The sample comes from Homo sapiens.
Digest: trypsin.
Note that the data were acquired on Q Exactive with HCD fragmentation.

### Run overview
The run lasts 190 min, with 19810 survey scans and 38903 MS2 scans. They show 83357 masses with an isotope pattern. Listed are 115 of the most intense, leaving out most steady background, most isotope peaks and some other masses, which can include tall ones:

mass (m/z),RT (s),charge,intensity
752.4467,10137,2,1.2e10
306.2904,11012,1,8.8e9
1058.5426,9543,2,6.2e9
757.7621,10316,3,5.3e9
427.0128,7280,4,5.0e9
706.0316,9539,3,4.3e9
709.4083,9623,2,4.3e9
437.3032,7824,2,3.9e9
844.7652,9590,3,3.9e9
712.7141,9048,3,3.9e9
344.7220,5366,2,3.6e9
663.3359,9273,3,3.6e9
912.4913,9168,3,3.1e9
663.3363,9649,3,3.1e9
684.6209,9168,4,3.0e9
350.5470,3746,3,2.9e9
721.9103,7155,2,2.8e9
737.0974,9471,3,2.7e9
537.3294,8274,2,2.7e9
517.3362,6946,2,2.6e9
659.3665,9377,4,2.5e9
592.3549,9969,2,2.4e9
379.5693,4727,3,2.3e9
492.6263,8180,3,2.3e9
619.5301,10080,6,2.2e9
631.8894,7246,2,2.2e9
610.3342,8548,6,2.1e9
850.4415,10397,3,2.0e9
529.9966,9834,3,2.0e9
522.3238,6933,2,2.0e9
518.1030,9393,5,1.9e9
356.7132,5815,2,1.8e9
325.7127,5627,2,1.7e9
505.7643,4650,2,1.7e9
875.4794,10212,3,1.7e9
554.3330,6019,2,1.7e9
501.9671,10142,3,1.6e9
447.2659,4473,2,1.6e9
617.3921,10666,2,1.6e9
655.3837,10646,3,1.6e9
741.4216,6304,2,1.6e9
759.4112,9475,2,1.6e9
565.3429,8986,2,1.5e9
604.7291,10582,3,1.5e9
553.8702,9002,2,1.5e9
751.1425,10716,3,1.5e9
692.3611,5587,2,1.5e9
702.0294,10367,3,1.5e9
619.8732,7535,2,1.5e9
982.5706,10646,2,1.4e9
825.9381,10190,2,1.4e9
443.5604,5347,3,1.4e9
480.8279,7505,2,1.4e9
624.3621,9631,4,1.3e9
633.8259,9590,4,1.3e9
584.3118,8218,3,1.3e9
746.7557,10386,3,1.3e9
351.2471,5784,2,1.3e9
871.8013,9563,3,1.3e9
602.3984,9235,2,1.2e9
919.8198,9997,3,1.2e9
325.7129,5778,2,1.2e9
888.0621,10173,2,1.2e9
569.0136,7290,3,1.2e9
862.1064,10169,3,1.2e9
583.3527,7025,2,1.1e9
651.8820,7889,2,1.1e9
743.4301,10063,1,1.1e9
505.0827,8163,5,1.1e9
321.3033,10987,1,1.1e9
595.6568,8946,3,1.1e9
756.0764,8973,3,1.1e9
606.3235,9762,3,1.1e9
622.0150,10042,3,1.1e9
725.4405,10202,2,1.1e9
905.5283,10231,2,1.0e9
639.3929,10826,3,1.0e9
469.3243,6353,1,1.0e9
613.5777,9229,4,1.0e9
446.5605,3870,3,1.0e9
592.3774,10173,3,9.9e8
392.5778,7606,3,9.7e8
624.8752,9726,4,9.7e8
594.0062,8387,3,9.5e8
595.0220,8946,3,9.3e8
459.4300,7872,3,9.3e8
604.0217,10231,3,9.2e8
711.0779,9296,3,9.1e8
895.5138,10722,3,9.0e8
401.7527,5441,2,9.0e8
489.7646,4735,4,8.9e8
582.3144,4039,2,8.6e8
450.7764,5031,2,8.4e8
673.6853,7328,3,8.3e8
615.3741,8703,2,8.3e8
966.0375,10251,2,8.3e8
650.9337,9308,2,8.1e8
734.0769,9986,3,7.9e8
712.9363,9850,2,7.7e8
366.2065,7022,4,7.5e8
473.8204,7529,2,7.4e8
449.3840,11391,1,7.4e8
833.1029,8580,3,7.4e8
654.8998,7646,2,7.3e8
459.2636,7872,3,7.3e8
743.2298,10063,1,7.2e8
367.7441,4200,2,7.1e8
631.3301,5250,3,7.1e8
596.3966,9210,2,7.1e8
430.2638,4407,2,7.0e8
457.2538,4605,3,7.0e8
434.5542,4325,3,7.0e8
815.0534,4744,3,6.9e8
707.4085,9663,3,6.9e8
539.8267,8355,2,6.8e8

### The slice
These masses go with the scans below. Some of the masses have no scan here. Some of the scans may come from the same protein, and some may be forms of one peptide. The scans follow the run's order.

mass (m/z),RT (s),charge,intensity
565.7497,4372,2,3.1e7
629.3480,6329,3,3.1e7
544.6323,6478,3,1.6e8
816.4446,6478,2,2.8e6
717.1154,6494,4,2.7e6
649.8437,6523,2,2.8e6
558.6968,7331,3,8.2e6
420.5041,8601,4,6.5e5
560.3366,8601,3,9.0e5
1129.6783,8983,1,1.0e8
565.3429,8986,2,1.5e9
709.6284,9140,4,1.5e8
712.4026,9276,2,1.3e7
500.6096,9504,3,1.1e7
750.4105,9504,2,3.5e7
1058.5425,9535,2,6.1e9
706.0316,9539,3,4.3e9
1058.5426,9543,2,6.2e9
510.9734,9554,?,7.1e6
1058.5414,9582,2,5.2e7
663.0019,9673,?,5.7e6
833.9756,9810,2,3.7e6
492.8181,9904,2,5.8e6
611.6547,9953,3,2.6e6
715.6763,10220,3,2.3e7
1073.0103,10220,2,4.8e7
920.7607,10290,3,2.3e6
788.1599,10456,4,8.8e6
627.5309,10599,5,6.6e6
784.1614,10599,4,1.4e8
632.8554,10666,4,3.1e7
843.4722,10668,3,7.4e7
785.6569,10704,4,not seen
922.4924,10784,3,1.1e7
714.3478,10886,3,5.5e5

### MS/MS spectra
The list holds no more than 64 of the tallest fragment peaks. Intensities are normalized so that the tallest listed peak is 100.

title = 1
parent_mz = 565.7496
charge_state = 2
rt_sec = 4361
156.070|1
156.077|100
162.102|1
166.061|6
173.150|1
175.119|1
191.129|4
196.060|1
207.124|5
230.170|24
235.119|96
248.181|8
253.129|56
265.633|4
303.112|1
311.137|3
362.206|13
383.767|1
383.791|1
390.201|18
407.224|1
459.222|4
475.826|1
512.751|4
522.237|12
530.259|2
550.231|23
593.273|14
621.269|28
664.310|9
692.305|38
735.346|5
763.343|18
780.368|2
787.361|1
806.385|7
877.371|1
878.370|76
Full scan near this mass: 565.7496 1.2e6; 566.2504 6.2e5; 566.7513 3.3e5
Peptide call: [TMT6plex]-C[Carbamidomethyl]C[Carbamidomethyl]AAADPH (confident)
Source protein: Albumin (ALB, P02768)
Annotated peaks:
| m/z | ion |
|---|---|
| 156.077 | y1 |
| 253.129 | y2 |
| 390.201 | b1 |
| 550.231 | b2 |
| 621.269 | b3 |
| 692.305 | b4 |
| 763.343 | b5 |
| 878.370 | b6 |
| 235.119 | y2-H2O |
| 362.206 | a1 |
| 522.237 | a2 |
| 593.273 | a3 |
| 664.310 | a4 |
| 735.346 | a5 |
| 303.112 | int. C[Carbamidomethyl]AA |
| 230.170 | tag ion |

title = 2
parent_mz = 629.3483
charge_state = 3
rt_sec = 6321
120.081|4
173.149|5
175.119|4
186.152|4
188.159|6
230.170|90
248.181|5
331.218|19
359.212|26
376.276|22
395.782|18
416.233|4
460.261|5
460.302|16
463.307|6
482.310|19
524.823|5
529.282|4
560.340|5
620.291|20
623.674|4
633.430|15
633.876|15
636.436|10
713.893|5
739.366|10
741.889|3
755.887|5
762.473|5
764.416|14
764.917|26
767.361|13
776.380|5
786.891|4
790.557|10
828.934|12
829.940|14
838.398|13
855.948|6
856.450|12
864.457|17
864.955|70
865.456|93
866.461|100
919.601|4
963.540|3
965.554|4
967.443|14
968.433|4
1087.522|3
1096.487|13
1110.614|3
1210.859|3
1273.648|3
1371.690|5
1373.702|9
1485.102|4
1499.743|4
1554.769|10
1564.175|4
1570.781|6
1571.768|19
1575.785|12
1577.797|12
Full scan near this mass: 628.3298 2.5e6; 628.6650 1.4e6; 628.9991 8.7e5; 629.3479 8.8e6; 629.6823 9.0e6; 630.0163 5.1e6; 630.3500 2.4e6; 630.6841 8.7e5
Peptide call: [TMT6plex]-ETC[Carbamidomethyl]FAEEGK[TMT6plex]K[TMT6plex] (confident)
Source protein: Albumin (ALB, P02768)
Annotated peaks:
| m/z | ion |
|---|---|
| 376.276 | y1 |
| 790.557 | y3 |
| 395.782 | y3 2+ |
| 919.601 | y4 |
| 460.302 | y4 2+ |
| 524.823 | y5 2+ |
| 560.340 | y6 2+ |
| 633.876 | y7 2+ |
| 713.893 | y8 2+ |
| 764.416 | y9 2+ |
| 359.212 | b1 |
| 460.261 | b2 |
| 620.291 | b3 |
| 767.361 | b4 |
| 838.398 | b5 |
| 967.443 | b6 |
| 1096.487 | b7 |
| 755.887 | b9 2+ |
| 331.218 | a1 |
| 739.366 | a4 |
| 623.674 | parent-NH3 3+ |
| 120.081 | imm F |
| 230.170 | tag ion |
| 764.917 | y9 2+ 13C |

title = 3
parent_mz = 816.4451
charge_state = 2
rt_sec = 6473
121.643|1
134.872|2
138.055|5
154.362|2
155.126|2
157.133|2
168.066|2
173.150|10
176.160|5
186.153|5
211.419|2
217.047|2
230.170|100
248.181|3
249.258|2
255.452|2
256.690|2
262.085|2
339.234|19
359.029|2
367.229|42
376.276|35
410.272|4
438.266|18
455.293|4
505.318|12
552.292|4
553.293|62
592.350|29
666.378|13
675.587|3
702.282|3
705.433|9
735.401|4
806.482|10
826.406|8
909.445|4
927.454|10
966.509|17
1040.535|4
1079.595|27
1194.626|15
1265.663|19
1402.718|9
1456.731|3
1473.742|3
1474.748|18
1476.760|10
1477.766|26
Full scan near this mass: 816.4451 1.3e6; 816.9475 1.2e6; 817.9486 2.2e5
Peptide call: [TMT6plex]-HADIC[Carbamidomethyl]TLSEK[TMT6plex] (confident)
Source protein: Albumin (ALB, P02768)
Annotated peaks:
| m/z | ion |
|---|---|
| 376.276 | y1 |
| 505.318 | y2 |
| 592.350 | y3 |
| 705.433 | y4 |
| 806.482 | y5 |
| 966.509 | y6 |
| 1079.595 | y7 |
| 1194.626 | y8 |
| 1265.663 | y9 |
| 367.229 | b1 |
| 438.266 | b2 |
| 553.293 | b3 |
| 666.378 | b4 |
| 826.406 | b5 |
| 927.454 | b6 |
| 1040.535 | b7 |
| 909.445 | b6-H2O |
| 339.234 | a1 |
| 410.272 | a2 |
| 262.085 | int. C[Carbamidomethyl]T |
| 230.170 | tag ion |

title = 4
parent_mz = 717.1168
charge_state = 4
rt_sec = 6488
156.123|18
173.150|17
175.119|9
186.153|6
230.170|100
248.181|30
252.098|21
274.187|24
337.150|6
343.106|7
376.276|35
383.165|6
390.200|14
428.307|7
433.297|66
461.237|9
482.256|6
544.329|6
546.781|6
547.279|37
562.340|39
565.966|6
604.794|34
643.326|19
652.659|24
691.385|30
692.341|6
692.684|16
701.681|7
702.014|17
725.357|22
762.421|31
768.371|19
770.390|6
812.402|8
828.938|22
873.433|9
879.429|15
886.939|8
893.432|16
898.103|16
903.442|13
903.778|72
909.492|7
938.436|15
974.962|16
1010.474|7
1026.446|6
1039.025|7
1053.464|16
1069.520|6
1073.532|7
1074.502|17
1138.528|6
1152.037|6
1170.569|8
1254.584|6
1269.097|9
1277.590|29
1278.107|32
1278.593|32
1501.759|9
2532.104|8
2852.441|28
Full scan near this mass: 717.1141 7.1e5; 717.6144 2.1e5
Peptide call: [TMT6plex]-C[Carbamidomethyl]C[Carbamidomethyl]K[TMT6plex]ADDK[TMT6plex]ETC[Carbamidomethyl]FAEEGK[TMT6plex] isolated at M+1 (confident)
Source protein: Albumin (ALB, P02768)
Annotated peaks:
| m/z | ion |
|---|---|
| 376.276 | y1 |
| 433.297 | y2 |
| 562.340 | y3 |
| 691.385 | y4 |
| 762.421 | y5 |
| 909.492 | y6 |
| 1069.520 | y7 |
| 1170.569 | y8 |
| 828.938 | y10 2+ |
| 390.200 | b1 |
| 547.279 | b5 2+ |
| 604.794 | b6 2+ |
| 652.659 | b10 3+ |
| 701.681 | b11 3+ |
| 725.357 | b12 3+ |
| 768.371 | b13 3+ |
| 544.329 | y3-H2O |
| 230.170 | tag ion |
| 702.014 | b11 3+ 13C |

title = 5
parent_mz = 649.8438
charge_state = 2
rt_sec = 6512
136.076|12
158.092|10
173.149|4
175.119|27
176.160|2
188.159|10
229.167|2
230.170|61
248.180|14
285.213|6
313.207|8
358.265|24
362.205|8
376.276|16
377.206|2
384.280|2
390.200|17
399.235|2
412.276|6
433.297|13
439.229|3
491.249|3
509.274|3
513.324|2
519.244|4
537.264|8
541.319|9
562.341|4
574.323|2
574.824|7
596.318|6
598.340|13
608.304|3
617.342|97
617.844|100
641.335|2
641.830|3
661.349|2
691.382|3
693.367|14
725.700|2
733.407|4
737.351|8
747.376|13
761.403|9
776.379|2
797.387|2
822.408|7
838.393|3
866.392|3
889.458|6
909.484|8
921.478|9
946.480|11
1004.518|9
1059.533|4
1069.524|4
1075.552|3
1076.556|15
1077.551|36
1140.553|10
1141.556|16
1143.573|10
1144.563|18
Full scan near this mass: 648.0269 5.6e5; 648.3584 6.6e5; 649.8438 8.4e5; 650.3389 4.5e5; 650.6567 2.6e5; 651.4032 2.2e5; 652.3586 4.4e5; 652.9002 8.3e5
Peptide call: [TMT6plex]-C[Carbamidomethyl]FAEEGK[TMT6plex] (likely)
Source protein: Albumin (ALB, P02768), if the peptide is right
Annotated peaks:
| m/z | ion |
|---|---|
| 376.276 | y1 |
| 433.297 | y2 |
| 562.341 | y3 |
| 691.382 | y4 |
| 909.484 | y6 |
| 390.200 | b1 |
| 537.264 | b2 |
| 608.304 | b3 |
| 737.351 | b4 |
| 866.392 | b5 |
| 358.265 | y1-H2O |
| 362.205 | a1 |
| 509.274 | a2 |
| 838.393 | a5 |
| 641.335 | parent-NH3 2+ |
| 230.170 | tag ion |

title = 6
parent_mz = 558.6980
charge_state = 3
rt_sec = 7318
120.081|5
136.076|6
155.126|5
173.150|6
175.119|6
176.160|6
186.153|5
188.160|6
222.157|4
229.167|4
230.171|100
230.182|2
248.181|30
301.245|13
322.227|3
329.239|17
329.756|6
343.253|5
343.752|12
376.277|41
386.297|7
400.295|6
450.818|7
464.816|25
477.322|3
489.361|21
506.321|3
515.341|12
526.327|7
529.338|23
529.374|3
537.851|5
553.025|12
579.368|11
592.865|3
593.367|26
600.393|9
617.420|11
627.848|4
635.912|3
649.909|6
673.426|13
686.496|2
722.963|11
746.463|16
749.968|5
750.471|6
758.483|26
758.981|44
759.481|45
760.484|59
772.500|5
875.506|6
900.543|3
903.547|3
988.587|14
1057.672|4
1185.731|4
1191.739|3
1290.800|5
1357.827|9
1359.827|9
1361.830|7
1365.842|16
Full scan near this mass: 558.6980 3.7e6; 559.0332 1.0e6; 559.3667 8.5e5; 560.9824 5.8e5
Peptide call: [TMT6plex]-VK[TMT6plex]LEEQLK[TMT6plex] (confident)
Source protein: GrpE protein homolog 1, mitochondrial (GRPEL1, Q9HAV7)
Annotated peaks:
| m/z | ion |
|---|---|
| 376.277 | y1 |
| 489.361 | y2 |
| 617.420 | y3 |
| 746.463 | y4 |
| 875.506 | y5 |
| 988.587 | y6 |
| 673.426 | y7 2+ |
| 329.239 | b1 |
| 686.496 | b2 |
| 343.752 | b2 2+ |
| 400.295 | b3 2+ |
| 464.816 | b4 2+ |
| 1057.672 | b5 |
| 529.338 | b5 2+ |
| 1185.731 | b6 |
| 593.367 | b6 2+ |
| 649.909 | b7 2+ |
| 600.393 | y3-NH3 |
| 301.245 | a1 |
| 553.025 | parent-NH3 3+ |
| 230.171 | tag ion |

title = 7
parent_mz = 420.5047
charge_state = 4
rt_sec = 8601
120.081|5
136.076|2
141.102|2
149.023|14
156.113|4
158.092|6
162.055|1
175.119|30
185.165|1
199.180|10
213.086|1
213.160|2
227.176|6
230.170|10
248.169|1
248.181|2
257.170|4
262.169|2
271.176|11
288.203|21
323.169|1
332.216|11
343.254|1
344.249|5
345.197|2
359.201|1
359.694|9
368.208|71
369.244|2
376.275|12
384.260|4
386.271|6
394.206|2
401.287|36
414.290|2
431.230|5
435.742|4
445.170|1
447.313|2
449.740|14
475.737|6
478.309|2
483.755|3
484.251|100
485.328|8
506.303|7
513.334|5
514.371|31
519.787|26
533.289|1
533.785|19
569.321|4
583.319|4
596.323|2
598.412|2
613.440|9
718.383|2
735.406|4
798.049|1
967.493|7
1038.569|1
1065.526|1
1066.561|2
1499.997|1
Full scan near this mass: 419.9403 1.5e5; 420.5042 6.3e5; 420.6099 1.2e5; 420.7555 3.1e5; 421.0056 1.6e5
Peptide call: [TMT6plex]-RHPDYS[Dehydrated]VVLLLR (probable)
Source protein: Albumin (ALB, P02768)
Annotated peaks:
| m/z | ion |
|---|---|
| 175.119 | y1 |
| 288.203 | y2 |
| 401.287 | y3 |
| 514.371 | y4 |
| 613.440 | y5 |
| 386.271 | b1 |
| 262.169 | b2 2+ |
| 735.406 | b4 |
| 368.208 | b4 2+ |
| 449.740 | b5 2+ |
| 967.493 | b6 |
| 484.251 | b6 2+ |
| 323.169 | b6 3+ |
| 1066.561 | b7 |
| 533.785 | b7 2+ |
| 583.319 | b8 2+ |
| 158.092 | y1-NH3 |
| 271.176 | y2-NH3 |
| 384.260 | y3-NH3 |
| 506.303 | b2-NH3 |
| 718.383 | b4-NH3 |
| 359.201 | b4-H2O 2+ |
| 359.694 | b4-NH3 2+ |
| 475.737 | b6-NH3 2+ |
| 1038.569 | a7 |
| 185.165 | int. VL-CO |
| 199.180 | int. LL-CO |
| 213.086 | int. PD |
| 213.160 | int. VL |
| 227.176 | int. LL |
| 431.230 | int. YS[Dehydrated]VV |
| 445.170 | int. PDYS[Dehydrated] |
| 136.076 | imm Y |
| 230.170 | tag ion |

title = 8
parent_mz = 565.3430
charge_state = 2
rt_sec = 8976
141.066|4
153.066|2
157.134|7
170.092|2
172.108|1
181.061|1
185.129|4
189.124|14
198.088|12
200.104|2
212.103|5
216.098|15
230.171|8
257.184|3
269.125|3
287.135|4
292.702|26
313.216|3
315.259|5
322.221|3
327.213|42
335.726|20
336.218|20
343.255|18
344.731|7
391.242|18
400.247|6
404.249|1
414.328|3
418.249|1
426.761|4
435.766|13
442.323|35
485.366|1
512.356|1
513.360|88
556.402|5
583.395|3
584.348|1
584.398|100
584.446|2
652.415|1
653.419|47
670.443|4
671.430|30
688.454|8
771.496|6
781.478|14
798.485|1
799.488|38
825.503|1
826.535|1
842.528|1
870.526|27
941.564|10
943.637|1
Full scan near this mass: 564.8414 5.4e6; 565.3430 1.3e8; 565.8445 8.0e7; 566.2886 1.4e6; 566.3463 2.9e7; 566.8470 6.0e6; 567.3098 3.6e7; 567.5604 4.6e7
Peptide call: [TMT6plex]-LVAASQAALG (confident)
Source protein: Albumin (ALB, P02768)
Annotated peaks:
| m/z | ion |
|---|---|
| 189.124 | y2 |
| 343.255 | b1 |
| 442.323 | b2 |
| 513.360 | b3 |
| 584.398 | b4 |
| 671.430 | b5 |
| 799.488 | b6 |
| 870.526 | b7 |
| 941.564 | b8 |
| 653.419 | b5-H2O |
| 781.478 | b6-H2O |
| 315.259 | a1 |
| 414.328 | a2 |
| 485.366 | a3 |
| 556.402 | a4 |
| 771.496 | a6 |
| 842.528 | a7 |
| 157.134 | int. AL-CO |
| 172.108 | int. QA-CO |
| 185.129 | int. AL |
| 198.088 | int. SQ-H2O |
| 200.104 | int. QA |
| 216.098 | int. SQ |
| 269.125 | int. ASQ-H2O |
| 287.135 | int. ASQ |
| 230.171 | tag ion |

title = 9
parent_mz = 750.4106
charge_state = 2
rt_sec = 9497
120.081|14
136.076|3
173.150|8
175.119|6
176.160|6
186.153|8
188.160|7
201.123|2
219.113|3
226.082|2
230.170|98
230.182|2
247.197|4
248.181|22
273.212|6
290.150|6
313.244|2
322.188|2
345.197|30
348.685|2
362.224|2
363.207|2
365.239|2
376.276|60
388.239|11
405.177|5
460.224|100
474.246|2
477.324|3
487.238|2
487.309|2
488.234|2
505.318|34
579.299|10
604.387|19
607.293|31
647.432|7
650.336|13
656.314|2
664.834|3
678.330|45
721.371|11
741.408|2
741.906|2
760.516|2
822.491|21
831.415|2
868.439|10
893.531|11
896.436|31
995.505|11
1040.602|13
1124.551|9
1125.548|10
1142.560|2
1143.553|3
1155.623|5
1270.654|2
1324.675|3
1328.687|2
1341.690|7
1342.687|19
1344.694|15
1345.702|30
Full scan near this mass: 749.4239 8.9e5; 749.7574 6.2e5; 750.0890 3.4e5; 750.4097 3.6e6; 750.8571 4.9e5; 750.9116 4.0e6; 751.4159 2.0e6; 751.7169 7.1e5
Peptide call: [TMT6plex]-DDFAAFVEK[TMT6plex] (confident)
Source protein: Albumin (ALB, P02768)
Annotated peaks:
| m/z | ion |
|---|---|
| 376.276 | y1 |
| 505.318 | y2 |
| 604.387 | y3 |
| 822.491 | y5 |
| 893.531 | y6 |
| 1040.602 | y7 |
| 1155.623 | y8 |
| 345.197 | b1 |
| 460.224 | b2 |
| 607.293 | b3 |
| 678.330 | b4 |
| 896.436 | b6 |
| 995.505 | b7 |
| 1124.551 | b8 |
| 487.309 | y2-H2O |
| 579.299 | a3 |
| 650.336 | a4 |
| 868.439 | a6 |
| 741.408 | parent-H2O 2+ |
| 219.113 | int. FA |
| 290.150 | int. FAA |
| 405.177 | int. DFAA |
| 120.081 | imm F |
| 230.170 | tag ion |
| 741.906 | parent-H2O 2+ 13C |
| 1125.548 | b8 13C |

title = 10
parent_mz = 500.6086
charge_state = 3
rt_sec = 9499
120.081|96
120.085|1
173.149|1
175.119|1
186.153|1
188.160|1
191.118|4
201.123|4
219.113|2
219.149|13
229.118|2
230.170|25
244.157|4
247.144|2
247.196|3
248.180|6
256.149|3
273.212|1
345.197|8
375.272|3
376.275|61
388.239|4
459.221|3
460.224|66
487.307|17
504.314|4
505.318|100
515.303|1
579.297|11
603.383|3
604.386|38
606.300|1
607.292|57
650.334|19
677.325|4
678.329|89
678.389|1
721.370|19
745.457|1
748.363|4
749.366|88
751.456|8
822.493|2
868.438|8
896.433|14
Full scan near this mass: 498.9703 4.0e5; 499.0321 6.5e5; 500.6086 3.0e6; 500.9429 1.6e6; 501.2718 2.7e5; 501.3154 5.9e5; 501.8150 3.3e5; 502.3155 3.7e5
Same neutral mass as scan 9, at another charge and at about the same time. Recurring here: that scan's b2, b3, b4, b6, y1, y2, y3 and y5.
Peptide call: [TMT6plex]-DDFAAFVEK[TMT6plex] (confident)
Source protein: Albumin (ALB, P02768)
Annotated peaks:
| m/z | ion |
|---|---|
| 376.275 | y1 |
| 505.318 | y2 |
| 604.386 | y3 |
| 751.456 | y4 |
| 822.493 | y5 |
| 345.197 | b1 |
| 460.224 | b2 |
| 607.292 | b3 |
| 678.329 | b4 |
| 749.366 | b5 |
| 896.433 | b6 |
| 487.307 | y2-H2O |
| 244.157 | y2-H2O 2+ |
| 579.297 | a3 |
| 650.334 | a4 |
| 721.370 | a5 |
| 868.438 | a6 |
| 191.118 | int. FA-CO |
| 201.123 | int. VE-CO |
| 219.113 | int. FA |
| 219.149 | int. FV-CO |
| 229.118 | int. VE |
| 247.144 | int. FV |
| 120.081 | imm F |
| 230.170 | tag ion |

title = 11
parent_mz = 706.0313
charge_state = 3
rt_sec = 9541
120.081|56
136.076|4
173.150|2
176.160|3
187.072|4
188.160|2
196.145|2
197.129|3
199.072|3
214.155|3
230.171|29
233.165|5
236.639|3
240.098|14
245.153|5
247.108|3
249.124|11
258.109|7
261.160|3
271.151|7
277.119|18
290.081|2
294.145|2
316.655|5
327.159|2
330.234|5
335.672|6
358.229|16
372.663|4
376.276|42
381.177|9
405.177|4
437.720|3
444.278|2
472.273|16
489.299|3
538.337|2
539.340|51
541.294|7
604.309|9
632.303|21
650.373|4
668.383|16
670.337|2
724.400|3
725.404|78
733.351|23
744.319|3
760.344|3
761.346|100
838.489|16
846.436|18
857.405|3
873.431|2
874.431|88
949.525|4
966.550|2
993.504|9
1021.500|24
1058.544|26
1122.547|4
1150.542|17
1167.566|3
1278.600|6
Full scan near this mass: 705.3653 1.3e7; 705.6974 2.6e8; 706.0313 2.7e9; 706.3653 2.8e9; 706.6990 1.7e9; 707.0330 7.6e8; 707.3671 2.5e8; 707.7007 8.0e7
Peptide call: [TMT6plex]-QNC[Carbamidomethyl]ELFEQLGEYK[TMT6plex] (confident)
Source protein: Albumin (ALB, P02768)
Annotated peaks:
| m/z | ion |
|---|---|
| 376.276 | y1 |
| 539.340 | y2 |
| 668.383 | y3 |
| 725.404 | y4 |
| 838.489 | y5 |
| 966.550 | y6 |
| 358.229 | b1 |
| 472.273 | b2 |
| 632.303 | b3 |
| 761.346 | b4 |
| 874.431 | b5 |
| 1021.500 | b6 |
| 1150.542 | b7 |
| 1278.600 | b8 |
| 650.373 | y3-H2O |
| 949.525 | y6-NH3 |
| 744.319 | b4-NH3 |
| 857.405 | b5-NH3 |
| 330.234 | a1 |
| 444.278 | a2 |
| 604.309 | a3 |
| 733.351 | a4 |
| 846.436 | a5 |
| 993.504 | a6 |
| 1122.547 | a7 |
| 1058.544 | parent 2+ |
| 187.072 | int. GE |
| 233.165 | int. LF-CO |
| 240.098 | int. EQ-H2O |
| 249.124 | int. FE-CO |
| 258.109 | int. EQ |
| 261.160 | int. LF |
| 277.119 | int. FE |
| 290.081 | int. C[Carbamidomethyl]E |
| 405.177 | int. FEQ |
| 120.081 | imm F |
| 136.076 | imm Y |
| 230.171 | tag ion |

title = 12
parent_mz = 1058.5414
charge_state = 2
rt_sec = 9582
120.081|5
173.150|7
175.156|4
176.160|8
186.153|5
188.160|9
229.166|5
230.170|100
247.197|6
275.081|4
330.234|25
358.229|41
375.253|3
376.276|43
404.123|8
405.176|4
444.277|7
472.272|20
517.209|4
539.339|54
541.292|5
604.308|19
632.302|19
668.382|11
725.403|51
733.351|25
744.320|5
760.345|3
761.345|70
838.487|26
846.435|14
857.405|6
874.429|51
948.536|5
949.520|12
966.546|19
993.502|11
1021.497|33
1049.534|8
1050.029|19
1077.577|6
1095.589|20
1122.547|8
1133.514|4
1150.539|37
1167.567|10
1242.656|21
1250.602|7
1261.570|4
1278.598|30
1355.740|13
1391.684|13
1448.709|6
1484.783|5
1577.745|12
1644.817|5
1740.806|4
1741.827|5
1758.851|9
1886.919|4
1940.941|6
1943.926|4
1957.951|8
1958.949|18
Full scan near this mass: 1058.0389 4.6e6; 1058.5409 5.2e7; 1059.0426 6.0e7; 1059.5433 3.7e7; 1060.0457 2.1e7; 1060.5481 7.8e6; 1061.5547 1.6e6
Same neutral mass as scan 11, in a different charge state. The peaks in common include that scan's b7, b8, y1, y2, y3, y4, y5 and y6.
Peptide call: [TMT6plex]-QNC[Carbamidomethyl]ELFEQLGEYK[TMT6plex] (confident)
Source protein: Albumin (ALB, P02768)
Annotated peaks:
| m/z | ion |
|---|---|
| 376.276 | y1 |
| 539.339 | y2 |
| 668.382 | y3 |
| 725.403 | y4 |
| 838.487 | y5 |
| 966.546 | y6 |
| 1095.589 | y7 |
| 1242.656 | y8 |
| 1355.740 | y9 |
| 1484.783 | y10 |
| 1644.817 | y11 |
| 1758.851 | y12 |
| 358.229 | b1 |
| 472.272 | b2 |
| 632.302 | b3 |
| 761.345 | b4 |
| 874.429 | b5 |
| 1021.497 | b6 |
| 1150.539 | b7 |
| 1278.598 | b8 |
| 1391.684 | b9 |
| 1448.709 | b10 |
| 1577.745 | b11 |
| 1740.806 | b12 |
| 948.536 | y6-H2O |
| 949.520 | y6-NH3 |
| 1077.577 | y7-H2O |
| 1741.827 | y12-NH3 |
| 744.320 | b4-NH3 |
| 857.405 | b5-NH3 |
| 1133.514 | b7-NH3 |
| 1261.570 | b8-NH3 |
| 330.234 | a1 |
| 444.277 | a2 |
| 604.308 | a3 |
| 733.351 | a4 |
| 846.435 | a5 |
| 993.502 | a6 |
| 1122.547 | a7 |
| 1250.602 | a8 |
| 1049.534 | parent-H2O 2+ |
| 1050.029 | parent-NH3 2+ |
| 275.081 | int. NC[Carbamidomethyl] |
| 404.123 | int. NC[Carbamidomethyl]E |
| 405.176 | int. FEQ |
| 517.209 | int. NC[Carbamidomethyl]EL |
| 120.081 | imm F |
| 230.170 | tag ion |

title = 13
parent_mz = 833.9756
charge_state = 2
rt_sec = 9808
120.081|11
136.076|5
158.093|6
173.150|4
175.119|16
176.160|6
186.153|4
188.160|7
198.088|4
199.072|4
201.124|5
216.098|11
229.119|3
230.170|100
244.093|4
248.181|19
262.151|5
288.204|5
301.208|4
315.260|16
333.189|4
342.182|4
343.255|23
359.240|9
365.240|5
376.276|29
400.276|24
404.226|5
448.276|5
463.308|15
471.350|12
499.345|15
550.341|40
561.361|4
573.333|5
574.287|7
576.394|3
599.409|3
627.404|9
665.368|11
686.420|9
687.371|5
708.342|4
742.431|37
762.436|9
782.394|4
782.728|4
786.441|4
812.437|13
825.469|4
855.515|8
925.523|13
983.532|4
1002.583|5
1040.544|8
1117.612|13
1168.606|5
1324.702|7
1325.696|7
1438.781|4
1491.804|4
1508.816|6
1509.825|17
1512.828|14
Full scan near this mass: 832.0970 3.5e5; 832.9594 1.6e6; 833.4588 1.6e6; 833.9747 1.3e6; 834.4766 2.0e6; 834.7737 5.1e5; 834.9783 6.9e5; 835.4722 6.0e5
Peptide call: [TMT6plex]-LGVQDLFN[Deamidated]SSK[TMT6plex] (confident)
Source protein: Leukocyte elastase inhibitor (SERPINB1, P30740)
Annotated peaks:
| m/z | ion |
|---|---|
| 376.276 | y1 |
| 463.308 | y2 |
| 550.341 | y3 |
| 665.368 | y4 |
| 812.437 | y5 |
| 925.523 | y6 |
| 1040.544 | y7 |
| 1168.606 | y8 |
| 1324.702 | y10 |
| 343.255 | b1 |
| 400.276 | b2 |
| 499.345 | b3 |
| 627.404 | b4 |
| 742.431 | b5 |
| 855.515 | b6 |
| 1002.583 | b7 |
| 1117.612 | b8 |
| 315.260 | a1 |
| 471.350 | a3 |
| 599.409 | a4 |
| 825.469 | parent-NH3 2+ |
| 201.124 | int. DL-CO |
| 216.098 | int. QD-CO |
| 229.119 | int. DL |
| 244.093 | int. QD |
| 120.081 | imm F |
| 230.170 | tag ion |
| 1325.696 | y10 13C |

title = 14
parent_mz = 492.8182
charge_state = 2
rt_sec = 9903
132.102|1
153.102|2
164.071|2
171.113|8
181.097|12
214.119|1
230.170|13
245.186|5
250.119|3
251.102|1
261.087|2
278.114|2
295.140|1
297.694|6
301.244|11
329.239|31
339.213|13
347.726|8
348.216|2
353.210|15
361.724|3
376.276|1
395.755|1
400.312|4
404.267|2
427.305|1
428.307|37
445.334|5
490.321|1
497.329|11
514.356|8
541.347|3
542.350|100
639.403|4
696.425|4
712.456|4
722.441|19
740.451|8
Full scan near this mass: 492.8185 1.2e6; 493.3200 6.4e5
Peptide call: [TMT6plex]-VVNPTLL (confident)
Source protein: Protein Z-dependent protease inhibitor (SERPINA10, Q9UK55)
Annotated peaks:
| m/z | ion |
|---|---|
| 132.102 | y1 |
| 245.186 | y2 |
| 329.239 | b1 |
| 428.307 | b2 |
| 542.350 | b3 |
| 639.403 | b4 |
| 740.451 | b5 |
| 722.441 | b5-H2O |
| 301.244 | a1 |
| 400.312 | a2 |
| 514.356 | a3 |
| 712.456 | a5 |
| 214.119 | int. VN |
| 230.170 | tag ion |

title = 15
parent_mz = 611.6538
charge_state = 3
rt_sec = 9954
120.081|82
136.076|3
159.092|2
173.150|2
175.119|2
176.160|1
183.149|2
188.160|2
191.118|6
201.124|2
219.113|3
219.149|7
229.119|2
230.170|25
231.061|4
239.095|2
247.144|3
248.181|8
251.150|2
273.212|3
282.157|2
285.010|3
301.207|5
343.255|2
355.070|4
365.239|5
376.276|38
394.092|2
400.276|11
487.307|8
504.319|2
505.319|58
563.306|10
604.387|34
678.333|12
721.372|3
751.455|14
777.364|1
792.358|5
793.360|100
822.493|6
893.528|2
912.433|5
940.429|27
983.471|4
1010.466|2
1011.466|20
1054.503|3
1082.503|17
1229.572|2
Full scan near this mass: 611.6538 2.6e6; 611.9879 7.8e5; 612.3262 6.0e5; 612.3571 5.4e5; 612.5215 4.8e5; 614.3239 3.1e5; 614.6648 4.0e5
Compared with scan 9, the neutral mass is about 333.13 Da heavier. The peaks in common include that scan's y1, y2, y3, y5 and y6. Moved by the same mass: scan 9's b1 to 678.333 (b4 here), b2 to 793.360 (b5 here), b3 to 940.429 (b6 here), b4 to 1011.466 (b7 here), b6 to 1229.572 (b9 here).
Peptide call: [TMT6plex]-AVM[Dioxidation]DDFAAFVEK[TMT6plex] (probable)
Source protein: Albumin (ALB, P02768)
Annotated peaks:
| m/z | ion |
|---|---|
| 376.276 | y1 |
| 505.319 | y2 |
| 604.387 | y3 |
| 751.455 | y4 |
| 822.493 | y5 |
| 893.528 | y6 |
| 301.207 | b1 |
| 400.276 | b2 |
| 563.306 | b3 |
| 678.333 | b4 |
| 793.360 | b5 |
| 940.429 | b6 |
| 1011.466 | b7 |
| 1082.503 | b8 |
| 1229.572 | b9 |
| 487.307 | y2-H2O |
| 273.212 | a1 |
| 912.433 | a6 |
| 983.471 | a7 |
| 1054.503 | a8 |
| 191.118 | int. FA-CO |
| 201.124 | int. VE-CO |
| 219.113 | int. FA |
| 219.149 | int. FV-CO |
| 229.119 | int. VE |
| 231.061 | int. DD |
| 247.144 | int. FV |
| 394.092 | int. M[Dioxidation]DD |
| 120.081 | imm F |
| 230.170 | tag ion |

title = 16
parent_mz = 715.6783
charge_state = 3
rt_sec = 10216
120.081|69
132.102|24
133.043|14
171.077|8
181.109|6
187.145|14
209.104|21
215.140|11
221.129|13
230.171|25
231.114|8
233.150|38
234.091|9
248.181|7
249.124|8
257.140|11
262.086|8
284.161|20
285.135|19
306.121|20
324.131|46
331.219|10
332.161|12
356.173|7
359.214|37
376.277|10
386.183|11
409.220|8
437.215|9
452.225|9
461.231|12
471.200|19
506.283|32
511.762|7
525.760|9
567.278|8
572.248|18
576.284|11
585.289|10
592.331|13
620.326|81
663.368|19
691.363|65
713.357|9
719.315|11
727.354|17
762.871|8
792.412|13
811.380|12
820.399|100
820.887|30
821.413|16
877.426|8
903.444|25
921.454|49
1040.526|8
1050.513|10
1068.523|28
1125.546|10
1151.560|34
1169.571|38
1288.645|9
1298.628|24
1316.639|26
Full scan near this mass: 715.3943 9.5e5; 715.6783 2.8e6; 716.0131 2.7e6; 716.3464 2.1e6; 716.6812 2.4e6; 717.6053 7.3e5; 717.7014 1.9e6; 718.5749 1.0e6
Peptide call: [TMT6plex]-EFNAETFTFHADIC[Carbamidomethyl]TL (confident)
Source protein: Albumin (ALB, P02768)
Annotated peaks:
| m/z | ion |
|---|---|
| 132.102 | y1 |
| 233.150 | y2 |
| 359.214 | b1 |
| 506.283 | b2 |
| 620.326 | b3 |
| 691.363 | b4 |
| 820.399 | b5 |
| 921.454 | b6 |
| 1068.523 | b7 |
| 1169.571 | b8 |
| 1316.639 | b9 |
| 727.354 | b10 2+ |
| 762.871 | b11 2+ |
| 215.140 | y2-H2O |
| 811.380 | y7-H2O |
| 903.444 | b6-H2O |
| 1050.513 | b7-H2O |
| 1151.560 | b8-H2O |
| 1298.628 | b9-H2O |
| 331.219 | a1 |
| 592.331 | a3 |
| 663.368 | a4 |
| 792.412 | a5 |
| 1040.526 | a7 |
| 1288.645 | a9 |
| 181.109 | int. HA-CO |
| 209.104 | int. HA |
| 221.129 | int. TF-CO |
| 231.114 | int. TF-H2O |
| 234.091 | int. C[Carbamidomethyl]T-CO |
| 249.124 | int. TF |
| 257.140 | int. FH-CO |
| 262.086 | int. C[Carbamidomethyl]T |
| 285.135 | int. FH |
| 324.131 | int. HAD |
| 356.173 | int. FHA |
| 386.183 | int. TFH |
| 437.215 | int. HADI |
| 471.200 | int. FHAD |
| 120.081 | imm F |
| 133.043 | imm C(cam) |
| 230.171 | tag ion |

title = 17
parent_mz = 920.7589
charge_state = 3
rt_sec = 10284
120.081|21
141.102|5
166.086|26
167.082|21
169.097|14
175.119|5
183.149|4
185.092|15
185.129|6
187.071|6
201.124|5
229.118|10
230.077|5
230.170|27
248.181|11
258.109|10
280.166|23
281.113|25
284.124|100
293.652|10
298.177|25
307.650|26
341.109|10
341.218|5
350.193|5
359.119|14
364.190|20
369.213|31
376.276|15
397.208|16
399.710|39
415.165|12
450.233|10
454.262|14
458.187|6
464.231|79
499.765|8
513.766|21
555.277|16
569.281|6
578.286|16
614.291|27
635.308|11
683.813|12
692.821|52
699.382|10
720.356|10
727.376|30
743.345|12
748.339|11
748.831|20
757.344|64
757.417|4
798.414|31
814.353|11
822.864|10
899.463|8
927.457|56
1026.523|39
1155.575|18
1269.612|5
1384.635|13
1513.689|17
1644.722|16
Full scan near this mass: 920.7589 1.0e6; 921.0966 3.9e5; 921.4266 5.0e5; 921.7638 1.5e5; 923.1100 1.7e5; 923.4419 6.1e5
Peptide call: [TMT6plex]-SHC[Carbamidomethyl]IAEVENDEMPADLPSLAADF (confident)
Source protein: Albumin (ALB, P02768)
Annotated peaks:
| m/z | ion |
|---|---|
| 166.086 | y1 |
| 281.113 | y2 |
| 720.356 | y7 |
| 454.262 | b2 |
| 614.291 | b3 |
| 307.650 | b3 2+ |
| 727.376 | b4 |
| 364.190 | b4 2+ |
| 798.414 | b5 |
| 399.710 | b5 2+ |
| 927.457 | b6 |
| 464.231 | b6 2+ |
| 1026.523 | b7 |
| 513.766 | b7 2+ |
| 1155.575 | b8 |
| 578.286 | b8 2+ |
| 1269.612 | b9 |
| 635.308 | b9 2+ |
| 1384.635 | b10 |
| 692.821 | b10 2+ |
| 1513.689 | b11 |
| 757.344 | b11 2+ |
| 1644.722 | b12 |
| 822.864 | b12 2+ |
| 569.281 | b8-H2O 2+ |
| 683.813 | b10-H2O 2+ |
| 748.339 | b11-H2O 2+ |
| 748.831 | b11-NH3 2+ |
| 814.353 | b12-NH3 2+ |
| 699.382 | a4 |
| 899.463 | a6 |
| 141.102 | int. PA-CO |
| 167.082 | int. PS-H2O |
| 169.097 | int. PA |
| 185.092 | int. PS |
| 185.129 | int. IA |
| 187.071 | int. AD |
| 201.124 | int. SL |
| 229.118 | int. EV |
| 230.077 | int. ND |
| 258.109 | int. AAD |
| 280.166 | int. LPS-H2O |
| 284.124 | int. PAD |
| 298.177 | int. LPS |
| 341.109 | int. END-H2O |
| 359.119 | int. END |
| 369.213 | int. PSLA |
| 397.208 | int. PADL |
| 415.165 | int. MPAD |
| 458.187 | int. VEND |
| 555.277 | int. PSLAAD |
| 120.081 | imm F |
| 230.170 | tag ion |

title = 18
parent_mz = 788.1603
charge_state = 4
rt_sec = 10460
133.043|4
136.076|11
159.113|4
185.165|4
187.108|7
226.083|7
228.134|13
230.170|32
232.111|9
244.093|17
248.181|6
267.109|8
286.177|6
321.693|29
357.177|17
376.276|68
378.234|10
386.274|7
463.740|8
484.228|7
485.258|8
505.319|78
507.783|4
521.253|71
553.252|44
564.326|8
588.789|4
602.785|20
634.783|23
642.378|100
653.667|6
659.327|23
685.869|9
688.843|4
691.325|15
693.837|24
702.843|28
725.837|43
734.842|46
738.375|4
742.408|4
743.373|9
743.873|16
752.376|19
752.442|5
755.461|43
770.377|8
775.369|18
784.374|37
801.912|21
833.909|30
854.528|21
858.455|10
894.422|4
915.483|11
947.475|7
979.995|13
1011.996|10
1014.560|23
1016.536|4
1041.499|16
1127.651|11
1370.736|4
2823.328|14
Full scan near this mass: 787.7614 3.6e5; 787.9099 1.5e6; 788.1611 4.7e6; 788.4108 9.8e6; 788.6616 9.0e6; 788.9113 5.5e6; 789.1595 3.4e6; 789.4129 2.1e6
Peptide call: [TMT6plex]-RM[Oxidation]PC[Carbamidomethyl]AEDYLSVVLNQ[Deamidated]LC[Carbamidomethyl]VLHEK[TMT6plex] (likely); alternatively [TMT6plex]-RMP[Oxidation]C[Carbamidomethyl]AEDYLSVVLNQ[Deamidated]LC[Carbamidomethyl]VLHEK[TMT6plex] (unlikely); alternatively [TMT6plex]-RM[Oxidation]PC[Carbamidomethyl]AEDYLSVVLN[Deamidated]QLC[Carbamidomethyl]VLHEK[TMT6plex] (unlikely)
The fragments leave the site open.
Source protein: Albumin (ALB, P02768)
Annotated peaks, assuming the first:
| m/z | ion |
|---|---|
| 376.276 | y1 |
| 505.319 | y2 |
| 642.378 | y3 |
| 321.693 | y3 2+ |
| 755.461 | y4 |
| 378.234 | y4 2+ |
| 854.528 | y5 |
| 1014.560 | y6 |
| 507.783 | y6 2+ |
| 1127.651 | y7 |
| 564.326 | y7 2+ |
| 1370.736 | y9 |
| 685.869 | y9 2+ |
| 742.408 | y10 2+ |
| 386.274 | b1 |
| 553.252 | b7 2+ |
| 634.783 | b8 2+ |
| 691.325 | b9 2+ |
| 734.842 | b10 2+ |
| 784.374 | b11 2+ |
| 833.909 | b12 2+ |
| 947.475 | b14 2+ |
| 1011.996 | b15 2+ |
| 1041.499 | b7-CH4SO |
| 725.837 | b10-H2O 2+ |
| 775.369 | b11-H2O 2+ |
| 159.113 | int. SV-CO |
| 187.108 | int. SV |
| 228.134 | int. LN |
| 244.093 | int. NQ[Deamidated] |
| 267.109 | int. HE |
| 286.177 | int. SVV |
| 357.177 | int. LNQ[Deamidated] |
| 133.043 | imm C(cam) |
| 136.076 | imm Y |
| 230.170 | tag ion |

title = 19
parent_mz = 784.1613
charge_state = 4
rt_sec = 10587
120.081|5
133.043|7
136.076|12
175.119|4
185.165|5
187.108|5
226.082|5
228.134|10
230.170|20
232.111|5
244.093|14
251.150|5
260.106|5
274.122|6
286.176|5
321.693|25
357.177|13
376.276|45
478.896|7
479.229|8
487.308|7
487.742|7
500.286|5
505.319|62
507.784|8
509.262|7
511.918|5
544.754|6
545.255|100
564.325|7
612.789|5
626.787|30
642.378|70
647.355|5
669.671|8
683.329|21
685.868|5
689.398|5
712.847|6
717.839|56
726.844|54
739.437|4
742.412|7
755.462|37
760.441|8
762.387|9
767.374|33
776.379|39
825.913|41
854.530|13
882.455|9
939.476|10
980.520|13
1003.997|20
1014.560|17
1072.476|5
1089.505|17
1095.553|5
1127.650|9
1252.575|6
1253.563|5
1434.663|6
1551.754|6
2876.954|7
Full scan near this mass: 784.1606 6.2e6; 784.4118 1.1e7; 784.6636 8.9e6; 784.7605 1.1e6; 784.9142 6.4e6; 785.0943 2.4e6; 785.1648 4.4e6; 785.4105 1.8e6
Peptide call: [TMT6plex]-RMPC[Carbamidomethyl]AEDYLSVVLNQ[Deamidated]LC[Carbamidomethyl]VLHEK[TMT6plex] (probable); alternatively [TMT6plex]-RMPC[Carbamidomethyl]AEDYLSVVLN[Deamidated]QLC[Carbamidomethyl]VLHEK[TMT6plex] (unlikely)
The fragments leave the site open.
Source protein: Albumin (ALB, P02768)
Annotated peaks, assuming the first:
| m/z | ion |
|---|---|
| 376.276 | y1 |
| 505.319 | y2 |
| 642.378 | y3 |
| 321.693 | y3 2+ |
| 755.462 | y4 |
| 854.530 | y5 |
| 1014.560 | y6 |
| 507.784 | y6 2+ |
| 1127.650 | y7 |
| 564.325 | y7 2+ |
| 685.868 | y9 2+ |
| 742.412 | y10 2+ |
| 487.742 | b6 2+ |
| 1089.505 | b7 |
| 545.255 | b7 2+ |
| 1252.575 | b8 |
| 626.787 | b8 2+ |
| 683.329 | b9 2+ |
| 726.844 | b10 2+ |
| 1551.754 | b11 |
| 776.379 | b11 2+ |
| 825.913 | b12 2+ |
| 882.455 | b13 2+ |
| 939.476 | b14 2+ |
| 1003.997 | b15 2+ |
| 487.308 | y2-H2O |
| 500.286 | b2-NH3 |
| 479.229 | b6-NH3 2+ |
| 1072.476 | b7-NH3 |
| 1434.663 | b10-H2O |
| 717.839 | b10-H2O 2+ |
| 767.374 | b11-H2O 2+ |
| 187.108 | int. SV |
| 228.134 | int. LN |
| 232.111 | int. C[Carbamidomethyl]V-CO |
| 244.093 | int. NQ[Deamidated] |
| 251.150 | int. LH |
| 260.106 | int. C[Carbamidomethyl]V |
| 274.122 | int. LC[Carbamidomethyl] |
| 286.176 | int. SVV |
| 357.177 | int. LNQ[Deamidated] |
| 133.043 | imm C(cam) |
| 136.076 | imm Y |
| 230.170 | tag ion |

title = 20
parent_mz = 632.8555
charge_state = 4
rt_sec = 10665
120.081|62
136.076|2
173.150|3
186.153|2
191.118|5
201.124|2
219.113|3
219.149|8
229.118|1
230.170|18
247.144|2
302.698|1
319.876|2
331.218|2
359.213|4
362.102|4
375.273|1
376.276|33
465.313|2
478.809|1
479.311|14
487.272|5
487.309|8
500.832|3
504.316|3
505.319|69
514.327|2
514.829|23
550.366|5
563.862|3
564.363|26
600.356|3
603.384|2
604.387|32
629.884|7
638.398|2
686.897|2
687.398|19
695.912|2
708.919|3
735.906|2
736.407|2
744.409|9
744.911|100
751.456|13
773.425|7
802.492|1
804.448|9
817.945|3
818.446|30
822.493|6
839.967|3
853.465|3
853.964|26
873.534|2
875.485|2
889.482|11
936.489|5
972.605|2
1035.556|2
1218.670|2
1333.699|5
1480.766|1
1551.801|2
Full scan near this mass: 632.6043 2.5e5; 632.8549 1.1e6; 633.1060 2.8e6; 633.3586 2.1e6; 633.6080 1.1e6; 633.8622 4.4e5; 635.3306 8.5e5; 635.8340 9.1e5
Compared with scan 9, the neutral mass is about 1028.59 Da heavier. Recurring here: that scan's y1, y2, y3 and y5.
Peptide call: [TMT6plex]-EQLK[TMT6plex]AVMDDFAAFVEK[TMT6plex] (confident)
Source protein: Albumin (ALB, P02768)
Annotated peaks:
| m/z | ion |
|---|---|
| 376.276 | y1 |
| 505.319 | y2 |
| 604.387 | y3 |
| 302.698 | y3 2+ |
| 751.456 | y4 |
| 822.493 | y5 |
| 359.213 | b1 |
| 487.272 | b2 |
| 600.356 | b3 |
| 479.311 | b4 2+ |
| 514.829 | b5 2+ |
| 564.363 | b6 2+ |
| 629.884 | b7 2+ |
| 687.398 | b8 2+ |
| 744.911 | b9 2+ |
| 818.446 | b10 2+ |
| 853.964 | b11 2+ |
| 889.482 | b12 2+ |
| 487.309 | y2-H2O |
| 735.906 | b9-H2O 2+ |
| 331.218 | a1 |
| 191.118 | int. FA-CO |
| 201.124 | int. VE-CO |
| 219.113 | int. FA |
| 219.149 | int. FV-CO |
| 229.118 | int. VE |
| 247.144 | int. FV |
| 362.102 | int. MDD |
| 120.081 | imm F |
| 230.170 | tag ion |
| 736.407 | b9-H2O 2+ 13C |

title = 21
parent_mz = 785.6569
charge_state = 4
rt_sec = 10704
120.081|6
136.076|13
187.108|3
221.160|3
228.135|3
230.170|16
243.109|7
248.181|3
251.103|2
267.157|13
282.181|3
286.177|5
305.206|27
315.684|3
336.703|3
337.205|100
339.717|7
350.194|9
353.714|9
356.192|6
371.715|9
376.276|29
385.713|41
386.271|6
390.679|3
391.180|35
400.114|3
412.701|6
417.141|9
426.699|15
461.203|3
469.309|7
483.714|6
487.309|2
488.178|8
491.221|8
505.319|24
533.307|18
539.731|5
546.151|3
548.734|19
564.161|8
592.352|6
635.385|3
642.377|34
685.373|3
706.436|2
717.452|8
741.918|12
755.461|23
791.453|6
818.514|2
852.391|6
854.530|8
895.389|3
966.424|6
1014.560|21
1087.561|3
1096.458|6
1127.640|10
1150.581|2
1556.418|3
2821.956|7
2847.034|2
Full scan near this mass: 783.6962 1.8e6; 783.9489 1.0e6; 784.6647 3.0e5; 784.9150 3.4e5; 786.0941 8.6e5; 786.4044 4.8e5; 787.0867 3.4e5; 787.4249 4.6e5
Against scan 19, the neutral mass is about 5.98 Da heavier. Recurring here: that scan's y1, y2, y3, y4, y5, y6 and y7.
Peptide call: [TMT6plex]-RM[Oxidation]PC[Trioxidation]AEDYLSVVLNQLC[Carbamidomethyl]VLHEK[TMT6plex] (probable)
Source protein: Albumin (ALB, P02768)
Annotated peaks:
| m/z | ion |
|---|---|
| 376.276 | y1 |
| 505.319 | y2 |
| 642.377 | y3 |
| 755.461 | y4 |
| 854.530 | y5 |
| 1014.560 | y6 |
| 1127.640 | y7 |
| 685.373 | y9 2+ |
| 741.918 | y10 2+ |
| 791.453 | y11 2+ |
| 386.271 | b1 |
| 533.307 | b2 |
| 267.157 | b2 2+ |
| 315.684 | b3 2+ |
| 391.180 | b4 2+ |
| 852.391 | b5 |
| 426.699 | b5 2+ |
| 491.221 | b6 2+ |
| 1096.458 | b7 |
| 548.734 | b7 2+ |
| 487.309 | y2-H2O |
| 469.309 | b2-CH4SO |
| 539.731 | b7-H2O 2+ |
| 187.108 | int. SV |
| 228.135 | int. LN |
| 243.109 | int. NQ |
| 286.177 | int. SVV |
| 356.192 | int. LNQ |
| 564.161 | int. PC[Trioxidation]AED |
| 136.076 | imm Y |
| 230.170 | tag ion |

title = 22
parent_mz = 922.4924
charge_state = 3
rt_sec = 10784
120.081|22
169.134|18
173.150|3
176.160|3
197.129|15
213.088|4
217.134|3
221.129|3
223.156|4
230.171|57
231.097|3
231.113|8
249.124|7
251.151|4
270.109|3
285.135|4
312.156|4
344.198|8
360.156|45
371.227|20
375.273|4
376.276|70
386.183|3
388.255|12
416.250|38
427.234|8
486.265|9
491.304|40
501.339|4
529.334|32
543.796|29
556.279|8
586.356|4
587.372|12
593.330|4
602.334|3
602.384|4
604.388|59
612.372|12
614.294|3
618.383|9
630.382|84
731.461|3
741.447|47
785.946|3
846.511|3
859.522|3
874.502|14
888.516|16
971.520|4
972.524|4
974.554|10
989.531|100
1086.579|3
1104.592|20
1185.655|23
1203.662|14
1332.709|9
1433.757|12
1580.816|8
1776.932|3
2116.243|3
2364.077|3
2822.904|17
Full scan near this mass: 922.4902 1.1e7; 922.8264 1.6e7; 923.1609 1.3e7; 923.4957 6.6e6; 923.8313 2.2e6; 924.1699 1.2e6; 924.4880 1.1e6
Peptide call: [TMT6plex]-WLTPFDPVFTEVDTFHLDK[TMT6plex] (confident)
Source protein: Protein Z-dependent protease inhibitor (SERPINA10, Q9UK55)
Annotated peaks:
| m/z | ion |
|---|---|
| 376.276 | y1 |
| 491.304 | y2 |
| 604.388 | y3 |
| 741.447 | y4 |
| 371.227 | y4 2+ |
| 888.516 | y5 |
| 1104.592 | y7 |
| 1203.662 | y8 |
| 602.334 | y8 2+ |
| 1580.816 | y11 |
| 416.250 | b1 |
| 529.334 | b2 |
| 630.382 | b3 |
| 874.502 | b5 |
| 989.531 | b6 |
| 1086.579 | b7 |
| 1185.655 | b8 |
| 1332.709 | b9 |
| 1433.757 | b10 |
| 543.796 | y7-H2O 2+ |
| 593.330 | y8-H2O 2+ |
| 612.372 | b3-H2O |
| 971.520 | b6-H2O |
| 388.255 | a1 |
| 501.339 | a2 |
| 602.384 | a3 |
| 846.511 | a5 |
| 169.134 | int. PV-CO |
| 197.129 | int. PV |
| 213.088 | int. DP |
| 221.129 | int. FT-CO |
| 223.156 | int. HL-CO |
| 231.097 | int. TE |
| 231.113 | int. FT-H2O |
| 249.124 | int. FT |
| 251.151 | int. HL |
| 285.135 | int. FH |
| 312.156 | int. DPV |
| 344.198 | int. PVF |
| 360.156 | int. PFD |
| 386.183 | int. TFH |
| 556.279 | int. PFDPV |
| 120.081 | imm F |
| 230.171 | tag ion |
| 972.524 | b6-H2O 13C |

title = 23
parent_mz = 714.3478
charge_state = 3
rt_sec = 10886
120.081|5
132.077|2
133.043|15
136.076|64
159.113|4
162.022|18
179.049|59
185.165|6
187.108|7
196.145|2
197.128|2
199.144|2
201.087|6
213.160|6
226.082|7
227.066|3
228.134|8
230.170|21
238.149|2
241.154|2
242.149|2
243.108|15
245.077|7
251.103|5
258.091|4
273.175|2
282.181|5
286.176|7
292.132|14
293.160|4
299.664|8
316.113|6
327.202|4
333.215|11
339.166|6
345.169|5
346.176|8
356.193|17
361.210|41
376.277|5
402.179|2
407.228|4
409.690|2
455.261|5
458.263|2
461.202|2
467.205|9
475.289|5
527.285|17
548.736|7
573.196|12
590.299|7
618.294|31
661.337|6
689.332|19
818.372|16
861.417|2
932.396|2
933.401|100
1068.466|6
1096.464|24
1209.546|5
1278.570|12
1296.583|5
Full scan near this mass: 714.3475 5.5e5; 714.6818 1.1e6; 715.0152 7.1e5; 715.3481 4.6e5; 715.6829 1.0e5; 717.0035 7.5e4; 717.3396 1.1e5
Peptide call: [TMT6plex]-MPC[Carbamidomethyl]AEDYLSVVLNQLC[Carbamidomethyl] (confident)
Source protein: Albumin (ALB, P02768)
Annotated peaks:
| m/z | ion |
|---|---|
| 179.049 | y1 |
| 292.132 | y2 |
| 361.210 | b1 |
| 458.263 | b2 |
| 618.294 | b3 |
| 689.332 | b4 |
| 818.372 | b5 |
| 933.401 | b6 |
| 1096.464 | b7 |
| 1209.546 | b8 |
| 1296.583 | b9 |
| 402.179 | y3-H2O |
| 1278.570 | b9-H2O |
| 333.215 | a1 |
| 590.299 | a3 |
| 661.337 | a4 |
| 1068.466 | a7 |
| 159.113 | int. SV-CO |
| 185.165 | int. VL-CO |
| 187.108 | int. SV |
| 199.144 | int. VV |
| 201.087 | int. AE |
| 213.160 | int. VL |
| 227.066 | int. ED-H2O |
| 228.134 | int. LN |
| 242.149 | int. QL |
| 243.108 | int. NQ |
| 245.077 | int. ED |
| 258.091 | int. PC[Carbamidomethyl] |
| 286.176 | int. SVV |
| 316.113 | int. AED |
| 327.202 | int. VLN |
| 356.193 | int. LNQ |
| 455.261 | int. VLNQ |
| 573.196 | int. PC[Carbamidomethyl]AED |
| 133.043 | imm C(cam) |
| 136.076 | imm Y |
| 230.170 | tag ion |

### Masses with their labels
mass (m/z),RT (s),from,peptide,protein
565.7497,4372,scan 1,[TMT6plex]-C[Carbamidomethyl]C[Carbamidomethyl]AAADPH,ALB
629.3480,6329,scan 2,[TMT6plex]-ETC[Carbamidomethyl]FAEEGK[TMT6plex]K[TMT6plex],ALB
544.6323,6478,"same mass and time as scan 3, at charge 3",[TMT6plex]-HADIC[Carbamidomethyl]TLSEK[TMT6plex],ALB
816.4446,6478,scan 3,[TMT6plex]-HADIC[Carbamidomethyl]TLSEK[TMT6plex],ALB
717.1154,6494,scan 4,[TMT6plex]-C[Carbamidomethyl]C[Carbamidomethyl]K[TMT6plex]ADDK[TMT6plex]ETC[Carbamidomethyl]FAEEGK[TMT6plex] isolated at M+1,ALB
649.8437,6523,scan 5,[TMT6plex]-C[Carbamidomethyl]FAEEGK[TMT6plex] (uncertain),"ALB, if the peptide is right"
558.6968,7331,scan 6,[TMT6plex]-VK[TMT6plex]LEEQLK[TMT6plex],GRPEL1
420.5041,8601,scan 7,[TMT6plex]-RHPDYS[Dehydrated]VVLLLR,ALB
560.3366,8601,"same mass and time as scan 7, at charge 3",[TMT6plex]-RHPDYS[Dehydrated]VVLLLR,ALB
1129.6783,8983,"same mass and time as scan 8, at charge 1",[TMT6plex]-LVAASQAALG,ALB
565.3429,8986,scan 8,[TMT6plex]-LVAASQAALG,ALB
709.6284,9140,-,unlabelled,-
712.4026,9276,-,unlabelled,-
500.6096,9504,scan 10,[TMT6plex]-DDFAAFVEK[TMT6plex],ALB
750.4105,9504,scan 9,[TMT6plex]-DDFAAFVEK[TMT6plex],ALB
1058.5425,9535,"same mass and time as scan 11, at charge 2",[TMT6plex]-QNC[Carbamidomethyl]ELFEQLGEYK[TMT6plex],ALB
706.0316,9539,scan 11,[TMT6plex]-QNC[Carbamidomethyl]ELFEQLGEYK[TMT6plex],ALB
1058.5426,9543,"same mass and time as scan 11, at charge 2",[TMT6plex]-QNC[Carbamidomethyl]ELFEQLGEYK[TMT6plex],ALB
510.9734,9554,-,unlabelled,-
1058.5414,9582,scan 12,[TMT6plex]-QNC[Carbamidomethyl]ELFEQLGEYK[TMT6plex],ALB
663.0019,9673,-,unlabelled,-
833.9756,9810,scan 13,[TMT6plex]-LGVQDLFN[Deamidated]SSK[TMT6plex],SERPINB1
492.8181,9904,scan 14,[TMT6plex]-VVNPTLL,SERPINA10
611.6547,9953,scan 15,[TMT6plex]-AVM[Dioxidation]DDFAAFVEK[TMT6plex],ALB
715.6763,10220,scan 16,[TMT6plex]-EFNAETFTFHADIC[Carbamidomethyl]TL,ALB
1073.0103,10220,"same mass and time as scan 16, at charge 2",[TMT6plex]-EFNAETFTFHADIC[Carbamidomethyl]TL,ALB
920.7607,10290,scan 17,[TMT6plex]-SHC[Carbamidomethyl]IAEVENDEMPADLPSLAADF,ALB
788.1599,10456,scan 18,[TMT6plex]-RM[Oxidation]PC[Carbamidomethyl]AEDYLSVVLNQ[Deamidated]LC[Carbamidomethyl]VLHEK[TMT6plex] (site uncertain),ALB
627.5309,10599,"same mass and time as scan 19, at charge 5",[TMT6plex]-RMPC[Carbamidomethyl]AEDYLSVVLNQ[Deamidated]LC[Carbamidomethyl]VLHEK[TMT6plex] (site uncertain),ALB
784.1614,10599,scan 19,[TMT6plex]-RMPC[Carbamidomethyl]AEDYLSVVLNQ[Deamidated]LC[Carbamidomethyl]VLHEK[TMT6plex] (site uncertain),ALB
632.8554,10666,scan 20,[TMT6plex]-EQLK[TMT6plex]AVMDDFAAFVEK[TMT6plex],ALB
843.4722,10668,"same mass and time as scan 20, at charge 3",[TMT6plex]-EQLK[TMT6plex]AVMDDFAAFVEK[TMT6plex],ALB
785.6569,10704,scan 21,[TMT6plex]-RM[Oxidation]PC[Trioxidation]AEDYLSVVLNQLC[Carbamidomethyl]VLHEK[TMT6plex],ALB
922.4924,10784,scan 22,[TMT6plex]-WLTPFDPVFTEVDTFHLDK[TMT6plex],SERPINA10
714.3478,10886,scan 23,[TMT6plex]-MPC[Carbamidomethyl]AEDYLSVVLNQLC[Carbamidomethyl],ALB

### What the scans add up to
- Scans 1, 2, 3, 4, 7, 8, 9, 10, 11, 12, 15, 16, 17, 18, 19, 20, 21 and 23: 14 peptides of Albumin (ALB, P02768). These scans cover residues 311-333, 361-372, 384-391, 414-426, 469-490, 525-543 and 566-608 of its 609 residues. Scan 5 may belong here too.
- Scans 14 and 22: 2 peptides of Protein Z-dependent protease inhibitor (SERPINA10, Q9UK55). These scans cover residues 242-260 and 438-444 of its 444 residues.